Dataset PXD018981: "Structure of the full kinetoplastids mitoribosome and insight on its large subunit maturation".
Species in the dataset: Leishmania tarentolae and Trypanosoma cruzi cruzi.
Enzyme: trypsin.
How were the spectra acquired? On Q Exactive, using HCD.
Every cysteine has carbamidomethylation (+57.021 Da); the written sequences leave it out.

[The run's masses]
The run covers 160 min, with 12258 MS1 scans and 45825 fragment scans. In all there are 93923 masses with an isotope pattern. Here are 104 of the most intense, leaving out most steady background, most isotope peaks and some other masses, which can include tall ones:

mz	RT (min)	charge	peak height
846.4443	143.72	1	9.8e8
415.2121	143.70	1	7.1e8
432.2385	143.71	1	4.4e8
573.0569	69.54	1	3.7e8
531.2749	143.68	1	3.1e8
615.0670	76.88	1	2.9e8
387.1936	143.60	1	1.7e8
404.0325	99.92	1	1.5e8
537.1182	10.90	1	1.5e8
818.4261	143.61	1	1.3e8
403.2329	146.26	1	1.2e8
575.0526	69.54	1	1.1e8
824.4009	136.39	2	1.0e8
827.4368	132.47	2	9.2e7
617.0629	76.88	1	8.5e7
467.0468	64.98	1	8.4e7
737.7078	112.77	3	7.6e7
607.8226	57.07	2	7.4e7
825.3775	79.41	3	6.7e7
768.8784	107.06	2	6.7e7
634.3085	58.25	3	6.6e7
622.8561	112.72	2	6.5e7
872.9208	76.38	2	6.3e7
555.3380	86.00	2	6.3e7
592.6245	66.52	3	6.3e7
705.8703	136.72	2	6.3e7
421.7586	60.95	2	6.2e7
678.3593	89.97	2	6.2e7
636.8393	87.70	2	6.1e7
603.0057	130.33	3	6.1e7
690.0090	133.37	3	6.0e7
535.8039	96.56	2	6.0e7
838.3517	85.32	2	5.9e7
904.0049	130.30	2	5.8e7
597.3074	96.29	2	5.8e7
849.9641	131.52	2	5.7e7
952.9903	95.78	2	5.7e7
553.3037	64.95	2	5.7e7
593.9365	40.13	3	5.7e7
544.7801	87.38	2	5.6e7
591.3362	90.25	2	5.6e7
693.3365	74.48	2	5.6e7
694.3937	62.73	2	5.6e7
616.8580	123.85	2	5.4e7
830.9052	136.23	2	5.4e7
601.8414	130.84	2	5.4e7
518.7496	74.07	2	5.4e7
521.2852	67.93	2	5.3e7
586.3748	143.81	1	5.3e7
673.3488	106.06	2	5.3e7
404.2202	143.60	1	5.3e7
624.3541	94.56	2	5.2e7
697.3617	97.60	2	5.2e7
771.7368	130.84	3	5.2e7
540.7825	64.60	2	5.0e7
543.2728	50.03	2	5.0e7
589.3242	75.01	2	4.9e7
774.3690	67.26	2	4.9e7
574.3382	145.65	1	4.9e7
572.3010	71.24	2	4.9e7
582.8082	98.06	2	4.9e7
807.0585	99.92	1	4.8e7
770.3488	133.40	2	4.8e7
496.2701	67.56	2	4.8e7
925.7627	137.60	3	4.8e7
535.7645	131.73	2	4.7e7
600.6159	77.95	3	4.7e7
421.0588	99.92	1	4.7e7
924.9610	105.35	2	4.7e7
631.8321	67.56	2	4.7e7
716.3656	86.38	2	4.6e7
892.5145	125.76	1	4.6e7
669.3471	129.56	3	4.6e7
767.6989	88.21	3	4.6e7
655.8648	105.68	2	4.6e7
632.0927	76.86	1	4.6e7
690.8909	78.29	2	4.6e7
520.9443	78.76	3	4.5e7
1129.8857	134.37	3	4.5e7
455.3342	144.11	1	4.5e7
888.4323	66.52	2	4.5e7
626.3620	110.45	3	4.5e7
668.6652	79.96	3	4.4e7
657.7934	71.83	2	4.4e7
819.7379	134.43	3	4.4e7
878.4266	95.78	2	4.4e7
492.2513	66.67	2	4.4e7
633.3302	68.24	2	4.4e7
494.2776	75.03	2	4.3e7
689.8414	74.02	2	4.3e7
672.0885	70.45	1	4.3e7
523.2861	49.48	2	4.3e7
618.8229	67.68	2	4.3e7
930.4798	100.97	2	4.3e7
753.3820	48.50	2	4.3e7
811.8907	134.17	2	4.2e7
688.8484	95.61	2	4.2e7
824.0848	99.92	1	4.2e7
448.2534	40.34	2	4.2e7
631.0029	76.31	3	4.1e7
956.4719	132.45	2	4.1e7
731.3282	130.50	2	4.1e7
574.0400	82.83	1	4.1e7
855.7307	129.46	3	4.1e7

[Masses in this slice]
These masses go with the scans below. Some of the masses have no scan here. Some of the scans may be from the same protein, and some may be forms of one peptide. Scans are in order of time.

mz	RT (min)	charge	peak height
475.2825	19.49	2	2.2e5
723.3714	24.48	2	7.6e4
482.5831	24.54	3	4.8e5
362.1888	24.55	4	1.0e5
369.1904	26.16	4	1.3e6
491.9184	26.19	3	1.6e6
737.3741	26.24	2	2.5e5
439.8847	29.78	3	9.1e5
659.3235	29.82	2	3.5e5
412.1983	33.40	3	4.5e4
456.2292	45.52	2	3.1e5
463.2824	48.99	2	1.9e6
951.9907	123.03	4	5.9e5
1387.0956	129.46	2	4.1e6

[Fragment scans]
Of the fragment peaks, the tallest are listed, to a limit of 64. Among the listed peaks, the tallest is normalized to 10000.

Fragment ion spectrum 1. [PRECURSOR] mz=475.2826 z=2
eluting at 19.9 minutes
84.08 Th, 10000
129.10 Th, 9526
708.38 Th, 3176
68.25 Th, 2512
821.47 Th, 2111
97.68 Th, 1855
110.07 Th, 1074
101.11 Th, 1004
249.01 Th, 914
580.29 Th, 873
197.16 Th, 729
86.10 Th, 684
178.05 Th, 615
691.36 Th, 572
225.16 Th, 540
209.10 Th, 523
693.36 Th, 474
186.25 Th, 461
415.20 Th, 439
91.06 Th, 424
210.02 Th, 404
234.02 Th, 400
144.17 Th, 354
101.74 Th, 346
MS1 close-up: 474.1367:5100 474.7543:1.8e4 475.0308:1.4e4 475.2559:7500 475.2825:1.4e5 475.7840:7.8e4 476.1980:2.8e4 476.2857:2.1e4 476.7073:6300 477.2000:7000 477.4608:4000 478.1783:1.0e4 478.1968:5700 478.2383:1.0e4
Best hit: no reliable match

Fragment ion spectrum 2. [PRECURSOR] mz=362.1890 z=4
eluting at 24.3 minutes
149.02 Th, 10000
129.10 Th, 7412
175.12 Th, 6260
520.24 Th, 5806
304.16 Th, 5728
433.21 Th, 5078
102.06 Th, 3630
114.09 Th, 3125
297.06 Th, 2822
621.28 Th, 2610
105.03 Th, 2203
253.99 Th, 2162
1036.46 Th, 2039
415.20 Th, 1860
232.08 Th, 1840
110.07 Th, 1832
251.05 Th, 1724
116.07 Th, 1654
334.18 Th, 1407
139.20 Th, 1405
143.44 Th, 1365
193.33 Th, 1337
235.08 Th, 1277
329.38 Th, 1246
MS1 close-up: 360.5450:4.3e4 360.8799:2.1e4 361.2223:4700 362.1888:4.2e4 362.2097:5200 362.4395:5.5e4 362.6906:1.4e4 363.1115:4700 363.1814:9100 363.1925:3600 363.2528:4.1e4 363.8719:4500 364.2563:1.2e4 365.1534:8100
Best hit: KGAREPSVTSEER
Posterior probability: 90%
Source protein: Fungal lipase-type domain-containing protein (LtaPh_3521900, A0A640KYU5)
Explained peaks:
mz,ion
175.12,y1
520.24,y4
304.16,y2
433.21,y3
102.06,imm(E)
621.28,y5
415.20,y3-18

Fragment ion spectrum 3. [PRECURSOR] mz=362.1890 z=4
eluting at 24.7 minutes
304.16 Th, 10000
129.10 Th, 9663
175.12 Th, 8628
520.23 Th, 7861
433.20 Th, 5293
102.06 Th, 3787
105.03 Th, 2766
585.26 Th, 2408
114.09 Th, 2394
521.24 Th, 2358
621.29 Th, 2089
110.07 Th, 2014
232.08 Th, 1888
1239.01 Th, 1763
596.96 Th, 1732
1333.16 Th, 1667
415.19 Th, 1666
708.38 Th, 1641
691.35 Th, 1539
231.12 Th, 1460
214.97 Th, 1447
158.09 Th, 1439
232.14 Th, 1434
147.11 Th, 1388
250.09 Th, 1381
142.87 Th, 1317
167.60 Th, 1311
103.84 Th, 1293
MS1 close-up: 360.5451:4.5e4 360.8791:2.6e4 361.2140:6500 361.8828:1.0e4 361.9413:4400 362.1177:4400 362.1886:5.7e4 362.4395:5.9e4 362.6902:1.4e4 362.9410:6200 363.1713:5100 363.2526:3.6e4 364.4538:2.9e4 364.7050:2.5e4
The same precursor as scan 2 and at about the same time. The peaks in common include that scan's y1, y2, y3, y4 and y5.
Best hit: KGAREPSVTSEER
Posterior probability: 90%
Source protein: Fungal lipase-type domain-containing protein (LtaPh_3521900, A0A640KYU5)
Explained peaks:
mz,ion
304.16,y2
175.12,y1
520.23,y4
433.20,y3
102.06,imm(E)
621.29,y5
415.19,y3-18
708.38,b7-18
158.09,y1-17

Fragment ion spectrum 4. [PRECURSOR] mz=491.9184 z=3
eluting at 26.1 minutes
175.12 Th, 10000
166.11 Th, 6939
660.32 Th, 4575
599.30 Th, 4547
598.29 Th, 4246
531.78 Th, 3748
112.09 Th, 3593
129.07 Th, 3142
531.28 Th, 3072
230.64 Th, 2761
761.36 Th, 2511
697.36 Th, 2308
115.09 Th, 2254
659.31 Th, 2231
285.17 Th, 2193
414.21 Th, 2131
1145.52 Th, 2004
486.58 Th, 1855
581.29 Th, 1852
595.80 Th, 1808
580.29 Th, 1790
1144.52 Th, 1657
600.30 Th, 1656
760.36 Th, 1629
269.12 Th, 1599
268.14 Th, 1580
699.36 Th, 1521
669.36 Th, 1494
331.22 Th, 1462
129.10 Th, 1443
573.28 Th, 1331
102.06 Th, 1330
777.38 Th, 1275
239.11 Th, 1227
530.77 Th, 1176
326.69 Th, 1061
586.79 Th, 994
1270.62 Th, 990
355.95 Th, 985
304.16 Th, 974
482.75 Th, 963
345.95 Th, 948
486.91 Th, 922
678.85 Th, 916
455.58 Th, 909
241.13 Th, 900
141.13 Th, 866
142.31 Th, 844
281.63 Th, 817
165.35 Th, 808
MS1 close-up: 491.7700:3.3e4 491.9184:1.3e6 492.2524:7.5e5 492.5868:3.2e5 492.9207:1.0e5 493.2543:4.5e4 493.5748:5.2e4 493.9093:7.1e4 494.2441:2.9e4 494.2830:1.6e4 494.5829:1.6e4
Best hit: GAREPSVTSEERR
Posterior probability: 99%
Source protein: Fungal lipase-type domain-containing protein (LtaPh_3521900, A0A640KYU5)
Explained peaks:
mz,ion
175.12,y1
166.11,y2(2+)
598.29,b6
112.09,imm(R-17)
129.07,b2
230.64,y3(2+)
697.36,b7
659.31,y5-17
285.17,b3
414.21,b4
580.29,b6-18
760.36,y6-17
268.14,b3-17
331.22,y2
102.06,imm(E)
777.38,y6
530.77,y9(2+)

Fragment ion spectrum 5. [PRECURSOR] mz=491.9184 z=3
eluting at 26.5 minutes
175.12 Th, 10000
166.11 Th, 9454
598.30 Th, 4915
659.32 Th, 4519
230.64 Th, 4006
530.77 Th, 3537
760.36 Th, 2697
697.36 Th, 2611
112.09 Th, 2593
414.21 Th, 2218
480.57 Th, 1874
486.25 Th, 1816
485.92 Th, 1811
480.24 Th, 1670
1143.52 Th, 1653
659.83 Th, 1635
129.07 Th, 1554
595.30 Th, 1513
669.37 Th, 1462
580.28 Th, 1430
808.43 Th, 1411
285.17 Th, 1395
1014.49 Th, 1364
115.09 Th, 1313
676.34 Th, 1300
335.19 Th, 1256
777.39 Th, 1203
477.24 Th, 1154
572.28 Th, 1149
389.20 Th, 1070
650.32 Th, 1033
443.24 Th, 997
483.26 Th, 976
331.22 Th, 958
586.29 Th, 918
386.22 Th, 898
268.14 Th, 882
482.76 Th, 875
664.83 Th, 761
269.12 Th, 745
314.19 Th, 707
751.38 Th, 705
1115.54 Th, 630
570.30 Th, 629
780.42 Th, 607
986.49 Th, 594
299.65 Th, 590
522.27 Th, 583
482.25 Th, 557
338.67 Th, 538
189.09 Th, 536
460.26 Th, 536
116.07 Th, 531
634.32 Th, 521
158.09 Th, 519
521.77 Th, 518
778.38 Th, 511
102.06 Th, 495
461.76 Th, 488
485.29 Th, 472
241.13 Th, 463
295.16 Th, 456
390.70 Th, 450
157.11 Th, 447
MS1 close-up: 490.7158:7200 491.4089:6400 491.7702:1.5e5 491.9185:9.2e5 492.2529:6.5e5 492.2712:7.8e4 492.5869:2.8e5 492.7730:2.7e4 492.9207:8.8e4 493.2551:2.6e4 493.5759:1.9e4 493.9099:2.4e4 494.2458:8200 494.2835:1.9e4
Same precursor as scan 4 and at about the same time. The peaks in common include scan 4's b6, b7, y1, y2, y2(2+), y3(2+), y6 and y9(2+).
Best hit: GAREPSVTSEERR
Posterior probability: 99%
Source protein: Fungal lipase-type domain-containing protein (LtaPh_3521900, A0A640KYU5)
Explained peaks:
mz,ion
175.12,y1
166.11,y2(2+)
598.30,b6
659.32,y5-17
230.64,y3(2+)
530.77,y9(2+)
760.36,y6-17
697.36,b7
112.09,imm(R-17)
414.21,b4
486.25,prec-17(3+)
485.92,prec-18(3+)
1143.52,b11
129.07,b2
595.30,y10(2+)
669.37,a7
580.28,b6-18
285.17,b3
1014.49,b10
676.34,y5
777.39,y6
389.20,y6(2+)
650.32,b12(2+)
443.24,y3-17
331.22,y2
586.29,y10-18(2+)
386.22,a4
268.14,b3-17
664.83,y11-17(2+)
314.19,y2-17
1115.54,a11
570.30,a6
986.49,a10
299.65,b6(2+)
522.27,y9-18(2+) isotope
482.25,y8(2+)
338.67,y5(2+)
189.09,int TS
460.26,y3
158.09,y1-17
521.77,y9-18(2+)
102.06,imm(E)
295.16,y4(2+)
390.70,b8-18(2+)
157.11,y1-18

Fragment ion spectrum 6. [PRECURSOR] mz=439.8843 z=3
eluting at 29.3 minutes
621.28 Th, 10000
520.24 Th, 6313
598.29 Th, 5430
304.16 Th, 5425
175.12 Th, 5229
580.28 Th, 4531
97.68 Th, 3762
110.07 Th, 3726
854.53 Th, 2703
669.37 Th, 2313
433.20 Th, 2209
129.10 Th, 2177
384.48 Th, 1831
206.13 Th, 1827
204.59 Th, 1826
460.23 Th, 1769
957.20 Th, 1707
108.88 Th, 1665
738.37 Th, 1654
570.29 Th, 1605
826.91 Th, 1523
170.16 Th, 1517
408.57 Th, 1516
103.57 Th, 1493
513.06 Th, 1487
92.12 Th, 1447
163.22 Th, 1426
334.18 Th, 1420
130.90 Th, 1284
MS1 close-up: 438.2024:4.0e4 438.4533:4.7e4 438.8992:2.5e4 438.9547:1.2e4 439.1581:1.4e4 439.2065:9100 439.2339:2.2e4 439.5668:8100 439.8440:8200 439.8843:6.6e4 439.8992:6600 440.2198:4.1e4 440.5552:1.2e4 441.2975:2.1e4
Compared with scan 2, the neutral mass is about 128.10 Da lighter. Shared peaks include scan 2's y1, y2, y3, y4 and y5.
Best hit: GAREPSVTSEER
Posterior probability: 99%
Source protein: Fungal lipase-type domain-containing protein (LtaPh_3521900, A0A640KYU5)
Explained peaks:
mz,ion
621.28,y5
520.24,y4
598.29,b6
304.16,y2
175.12,y1
580.28,b6-18
433.20,y3
570.29,a6

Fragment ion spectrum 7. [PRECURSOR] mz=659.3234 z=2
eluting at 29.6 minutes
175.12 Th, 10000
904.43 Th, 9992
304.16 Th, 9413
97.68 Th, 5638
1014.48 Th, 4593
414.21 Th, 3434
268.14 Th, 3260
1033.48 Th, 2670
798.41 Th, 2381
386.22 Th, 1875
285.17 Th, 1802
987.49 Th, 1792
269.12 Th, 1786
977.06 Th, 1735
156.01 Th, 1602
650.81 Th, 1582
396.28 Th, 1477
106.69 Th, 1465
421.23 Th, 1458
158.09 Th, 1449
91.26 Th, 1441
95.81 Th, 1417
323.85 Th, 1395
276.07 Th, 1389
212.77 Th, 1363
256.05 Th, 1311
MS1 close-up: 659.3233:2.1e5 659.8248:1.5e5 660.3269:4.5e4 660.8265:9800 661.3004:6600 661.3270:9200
Against scan 4, the neutral mass is about 156.10 Da lighter. Shared peaks include that scan's b3, b4 and y1.
Best hit: GAREPSVTSEER
Posterior probability: 90%
Source protein: Fungal lipase-type domain-containing protein (LtaPh_3521900, A0A640KYU5)
Explained peaks:
mz,ion
175.12,y1
904.43,y8
304.16,y2
1014.48,b10
414.21,b4
268.14,b3-17
1033.48,y9
798.41,b8
386.22,a4
285.17,b3
650.81,prec-17(2+)
158.09,y1-17

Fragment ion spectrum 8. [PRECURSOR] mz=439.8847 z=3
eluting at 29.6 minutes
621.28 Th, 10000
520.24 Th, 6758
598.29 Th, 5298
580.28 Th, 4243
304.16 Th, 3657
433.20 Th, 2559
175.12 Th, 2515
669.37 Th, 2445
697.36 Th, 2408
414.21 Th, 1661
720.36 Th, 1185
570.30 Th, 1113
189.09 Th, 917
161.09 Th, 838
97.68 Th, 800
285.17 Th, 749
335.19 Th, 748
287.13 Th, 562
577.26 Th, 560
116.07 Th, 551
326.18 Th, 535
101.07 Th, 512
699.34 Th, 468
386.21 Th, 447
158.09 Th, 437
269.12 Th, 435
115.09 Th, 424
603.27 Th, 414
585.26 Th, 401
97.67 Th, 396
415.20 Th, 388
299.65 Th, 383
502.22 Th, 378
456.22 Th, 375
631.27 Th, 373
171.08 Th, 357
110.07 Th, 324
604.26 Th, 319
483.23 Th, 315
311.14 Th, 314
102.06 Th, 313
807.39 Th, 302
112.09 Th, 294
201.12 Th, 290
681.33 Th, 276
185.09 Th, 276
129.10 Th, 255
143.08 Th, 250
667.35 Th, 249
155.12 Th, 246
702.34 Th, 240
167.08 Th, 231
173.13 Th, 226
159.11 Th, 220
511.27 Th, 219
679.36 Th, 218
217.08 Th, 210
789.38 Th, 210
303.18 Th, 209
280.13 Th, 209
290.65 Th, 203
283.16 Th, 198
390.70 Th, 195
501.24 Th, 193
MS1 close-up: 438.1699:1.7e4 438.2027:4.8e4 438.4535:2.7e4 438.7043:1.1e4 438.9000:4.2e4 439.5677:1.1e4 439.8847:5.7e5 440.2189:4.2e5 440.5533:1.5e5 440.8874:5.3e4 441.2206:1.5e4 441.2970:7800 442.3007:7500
Same neutral mass as scan 7, at another charge and at about the same time. The peaks in common include that scan's b3, b4, y1 and y2.
Best hit: GAREPSVTSEER
Posterior probability: 99%
Source protein: Fungal lipase-type domain-containing protein (LtaPh_3521900, A0A640KYU5)
Explained peaks:
mz,ion
621.28,y5
520.24,y4
598.29,b6
580.28,b6-18
304.16,y2
433.20,y3
175.12,y1
669.37,a7
697.36,b7
414.21,b4
720.36,y6
570.30,a6
189.09,int TS
161.09,int TS-28
285.17,b3
287.13,y2-17
101.07,a2
386.21,a4
158.09,y1-17
603.27,y5-18
415.20,y3-18
299.65,b6(2+)
502.22,y4-18
171.08,int TS-18
311.14,y5(2+)
102.06,imm(E)
807.39,y7
112.09,imm(R-17)
201.12,int VT
185.09,int PS
702.34,y6-18
167.08,int PS-18
173.13,int VT-28
511.27,b5
679.36,b7-18
217.08,int SE
789.38,y7-18
290.65,b6-18(2+)
390.70,b8-18(2+)

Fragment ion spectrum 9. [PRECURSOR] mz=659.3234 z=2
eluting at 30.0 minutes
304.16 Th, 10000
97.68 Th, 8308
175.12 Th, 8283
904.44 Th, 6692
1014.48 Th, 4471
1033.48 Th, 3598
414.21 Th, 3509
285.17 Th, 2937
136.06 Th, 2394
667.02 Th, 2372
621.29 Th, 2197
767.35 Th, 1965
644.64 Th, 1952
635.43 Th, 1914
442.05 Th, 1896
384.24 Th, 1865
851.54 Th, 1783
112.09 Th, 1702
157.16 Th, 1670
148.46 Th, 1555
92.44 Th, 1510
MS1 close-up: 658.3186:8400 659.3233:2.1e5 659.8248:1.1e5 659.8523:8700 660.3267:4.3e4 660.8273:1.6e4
The same precursor as scan 7 and at about the same time. Shared peaks include that scan's b3, b4, b10, y1, y2, y8 and y9.
Best hit: GAREPSVTSEER
Posterior probability: 90%
Source protein: Fungal lipase-type domain-containing protein (LtaPh_3521900, A0A640KYU5)
Explained peaks:
mz,ion
304.16,y2
175.12,y1
904.44,y8
1014.48,b10
1033.48,y9
414.21,b4
285.17,b3
621.29,y5
112.09,imm(R-17)

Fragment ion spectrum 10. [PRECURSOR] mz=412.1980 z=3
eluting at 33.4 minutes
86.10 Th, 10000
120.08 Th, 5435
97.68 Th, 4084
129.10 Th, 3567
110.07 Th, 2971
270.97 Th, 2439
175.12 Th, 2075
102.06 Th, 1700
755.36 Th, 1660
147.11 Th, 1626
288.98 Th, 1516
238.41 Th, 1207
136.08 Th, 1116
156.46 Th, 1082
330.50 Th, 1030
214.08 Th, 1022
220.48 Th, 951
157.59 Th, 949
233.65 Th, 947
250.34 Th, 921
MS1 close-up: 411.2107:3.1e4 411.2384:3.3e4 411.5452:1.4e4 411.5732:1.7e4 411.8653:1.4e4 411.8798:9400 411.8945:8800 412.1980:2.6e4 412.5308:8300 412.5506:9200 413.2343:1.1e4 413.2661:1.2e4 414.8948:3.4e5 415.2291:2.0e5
Best hit: unassigned

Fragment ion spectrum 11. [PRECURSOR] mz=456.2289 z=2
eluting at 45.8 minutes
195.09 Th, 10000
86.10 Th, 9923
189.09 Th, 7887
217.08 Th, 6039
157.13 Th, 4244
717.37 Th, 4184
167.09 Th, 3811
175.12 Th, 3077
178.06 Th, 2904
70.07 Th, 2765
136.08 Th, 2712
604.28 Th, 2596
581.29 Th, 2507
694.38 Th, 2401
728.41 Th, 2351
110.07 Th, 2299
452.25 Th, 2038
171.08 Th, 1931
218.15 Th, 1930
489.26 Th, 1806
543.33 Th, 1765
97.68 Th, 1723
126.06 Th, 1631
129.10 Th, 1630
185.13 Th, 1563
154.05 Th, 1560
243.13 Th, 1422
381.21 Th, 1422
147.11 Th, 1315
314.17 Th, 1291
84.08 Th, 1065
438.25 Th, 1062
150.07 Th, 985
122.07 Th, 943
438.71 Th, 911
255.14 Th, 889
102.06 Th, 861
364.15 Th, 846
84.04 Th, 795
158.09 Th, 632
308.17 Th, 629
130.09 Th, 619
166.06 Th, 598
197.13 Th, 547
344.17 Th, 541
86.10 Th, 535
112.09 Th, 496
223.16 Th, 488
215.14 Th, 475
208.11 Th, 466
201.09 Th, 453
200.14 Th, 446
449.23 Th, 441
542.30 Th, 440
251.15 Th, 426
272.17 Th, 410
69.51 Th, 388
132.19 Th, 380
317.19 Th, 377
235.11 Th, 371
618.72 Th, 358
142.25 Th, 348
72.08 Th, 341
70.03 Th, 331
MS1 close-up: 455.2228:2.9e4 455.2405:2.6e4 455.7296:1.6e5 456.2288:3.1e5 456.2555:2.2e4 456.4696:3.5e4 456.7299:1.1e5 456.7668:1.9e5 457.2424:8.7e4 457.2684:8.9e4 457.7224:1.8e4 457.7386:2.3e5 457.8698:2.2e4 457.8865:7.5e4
Best hit: GHLDQWR
Posterior probability: 60%
Other candidates: SEIEAYAK selected as M+1 (20%); none of these (20%)
More than one sequence is compatible with the scan.
Source protein: Ribosomal protein S29, putative (LtaPh_2825400, A0A640KL08), if the peptide is right
Explained peaks (first sequence):
mz,ion
195.09,b2
86.10,imm(L/I)
717.37,y5
167.09,a2
175.12,y1
604.28,y4
110.07,imm(H)
489.26,y3
84.04,imm(Q-17)
158.09,y1-17
308.17,b3
344.17,y2-17
112.09,imm(R-17)

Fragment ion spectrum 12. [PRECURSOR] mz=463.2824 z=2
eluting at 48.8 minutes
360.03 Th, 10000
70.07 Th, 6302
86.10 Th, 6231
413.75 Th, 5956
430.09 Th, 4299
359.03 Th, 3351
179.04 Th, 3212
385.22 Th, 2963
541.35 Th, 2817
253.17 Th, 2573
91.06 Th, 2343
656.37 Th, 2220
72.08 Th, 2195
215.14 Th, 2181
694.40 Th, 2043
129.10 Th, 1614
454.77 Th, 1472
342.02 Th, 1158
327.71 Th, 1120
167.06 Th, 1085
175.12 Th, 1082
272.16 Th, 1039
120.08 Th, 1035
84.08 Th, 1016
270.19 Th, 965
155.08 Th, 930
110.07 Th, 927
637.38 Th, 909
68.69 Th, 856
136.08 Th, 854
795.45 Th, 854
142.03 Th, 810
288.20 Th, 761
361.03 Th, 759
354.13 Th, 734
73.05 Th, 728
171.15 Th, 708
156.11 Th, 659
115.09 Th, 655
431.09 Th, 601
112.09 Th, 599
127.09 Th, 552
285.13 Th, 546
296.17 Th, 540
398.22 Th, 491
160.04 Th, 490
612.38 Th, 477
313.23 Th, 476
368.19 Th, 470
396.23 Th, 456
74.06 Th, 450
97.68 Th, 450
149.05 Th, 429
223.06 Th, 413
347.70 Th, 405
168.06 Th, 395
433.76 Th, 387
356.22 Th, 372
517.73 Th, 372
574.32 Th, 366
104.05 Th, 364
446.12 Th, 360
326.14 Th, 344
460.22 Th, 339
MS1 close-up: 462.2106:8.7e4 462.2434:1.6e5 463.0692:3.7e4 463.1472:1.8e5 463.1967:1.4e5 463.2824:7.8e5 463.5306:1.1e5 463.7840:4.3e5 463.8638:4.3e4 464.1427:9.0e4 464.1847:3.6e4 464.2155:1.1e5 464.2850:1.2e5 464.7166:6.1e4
Best hit: IRDLRGPV
Posterior probability: 85%
Other candidates: none of these (15%)
Source protein: Fungal lipase-type domain-containing protein (LtaPh_3521900, A0A640KYU5)
Explained peaks:
mz,ion
70.07,imm(P)
86.10,imm(L/I)
385.22,b3
541.35,y5
253.17,b2-17
656.37,y6
72.08,imm(V)
215.14,y2
694.40,b6-17
454.77,prec-17(2+)
327.71,b5(2+)
272.16,y3
270.19,b2
155.08,int GP
637.38,b5-17
795.45,y7-17
112.09,imm(R-17)
127.09,int GP-28
398.22,y7-17(2+)
368.19,b3-17
396.23,b7-17(2+)
347.70,b6-17(2+)
356.22,b6(2+)

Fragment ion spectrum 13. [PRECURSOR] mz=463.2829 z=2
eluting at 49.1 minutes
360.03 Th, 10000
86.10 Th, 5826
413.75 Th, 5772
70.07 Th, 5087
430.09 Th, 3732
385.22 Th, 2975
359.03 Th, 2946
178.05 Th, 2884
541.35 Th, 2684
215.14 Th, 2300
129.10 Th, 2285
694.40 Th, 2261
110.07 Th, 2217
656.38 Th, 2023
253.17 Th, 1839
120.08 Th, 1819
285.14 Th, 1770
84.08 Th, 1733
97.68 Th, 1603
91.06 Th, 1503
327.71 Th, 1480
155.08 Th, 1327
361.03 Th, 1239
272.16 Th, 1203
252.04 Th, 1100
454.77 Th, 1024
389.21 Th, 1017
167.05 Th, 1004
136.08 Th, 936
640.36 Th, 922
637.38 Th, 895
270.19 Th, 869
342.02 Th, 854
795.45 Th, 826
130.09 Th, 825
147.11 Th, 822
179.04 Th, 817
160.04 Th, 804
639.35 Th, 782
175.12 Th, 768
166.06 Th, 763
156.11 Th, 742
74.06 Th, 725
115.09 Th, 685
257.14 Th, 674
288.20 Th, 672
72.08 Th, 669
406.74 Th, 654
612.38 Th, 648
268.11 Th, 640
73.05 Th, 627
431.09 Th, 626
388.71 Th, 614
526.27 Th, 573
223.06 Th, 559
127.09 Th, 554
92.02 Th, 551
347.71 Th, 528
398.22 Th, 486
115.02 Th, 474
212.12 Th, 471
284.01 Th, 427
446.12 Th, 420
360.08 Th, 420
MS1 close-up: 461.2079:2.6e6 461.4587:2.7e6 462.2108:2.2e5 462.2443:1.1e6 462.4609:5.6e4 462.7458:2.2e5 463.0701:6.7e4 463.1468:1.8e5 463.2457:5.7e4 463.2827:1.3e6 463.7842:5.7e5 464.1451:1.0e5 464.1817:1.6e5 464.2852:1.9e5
Same precursor as scan 12 and at about the same time. Recurring here: scan 12's b2, b3, b5(2+), y2, y3, y5 and y6.
Best hit: IRDLRGPV
Posterior probability: 98%
Source protein: Fungal lipase-type domain-containing protein (LtaPh_3521900, A0A640KYU5)
Explained peaks:
mz,ion
86.10,imm(L/I)
70.07,imm(P)
385.22,b3
541.35,y5
215.14,y2
694.40,b6-17
656.38,y6
253.17,b2-17
327.71,b5(2+)
272.16,y3
454.77,prec-17(2+)
637.38,b5-17
270.19,b2
795.45,y7-17
639.35,y6-17
72.08,imm(V)
406.74,y7(2+)
347.71,b6-17(2+)
398.22,y7-17(2+)

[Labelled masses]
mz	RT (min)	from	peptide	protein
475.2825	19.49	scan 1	not assigned	-
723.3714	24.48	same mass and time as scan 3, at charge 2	KGAREPSVTSEER	Fungal lipase-type domain-containing protein (A0A640KYU5)
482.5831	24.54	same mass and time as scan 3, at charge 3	KGAREPSVTSEER	Fungal lipase-type domain-containing protein (A0A640KYU5)
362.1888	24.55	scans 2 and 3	KGAREPSVTSEER	Fungal lipase-type domain-containing protein (A0A640KYU5)
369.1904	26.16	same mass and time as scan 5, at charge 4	GAREPSVTSEERR	Fungal lipase-type domain-containing protein (A0A640KYU5)
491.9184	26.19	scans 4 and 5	GAREPSVTSEERR	Fungal lipase-type domain-containing protein (A0A640KYU5)
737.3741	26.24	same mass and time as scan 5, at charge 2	GAREPSVTSEERR	Fungal lipase-type domain-containing protein (A0A640KYU5)
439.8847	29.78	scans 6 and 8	GAREPSVTSEER	Fungal lipase-type domain-containing protein (A0A640KYU5)
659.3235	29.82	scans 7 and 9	GAREPSVTSEER	Fungal lipase-type domain-containing protein (A0A640KYU5)
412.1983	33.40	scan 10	not assigned	-
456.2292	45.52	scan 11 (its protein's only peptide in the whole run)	GHLDQWR (uncertain)	Ribosomal protein S29, putative (A0A640KL08), if the peptide is right (rests on one peptide)
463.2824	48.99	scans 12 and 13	IRDLRGPV	Fungal lipase-type domain-containing protein (A0A640KYU5)
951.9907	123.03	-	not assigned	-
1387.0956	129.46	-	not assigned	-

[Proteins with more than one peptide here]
- Scans 2, 3, 4, 5, 6, 7, 8, 9, 12 and 13: 4 peptides of Fungal lipase-type domain-containing protein (LtaPh_3521900, A0A640KYU5). These scans cover residues 525-546 of its 546 residues.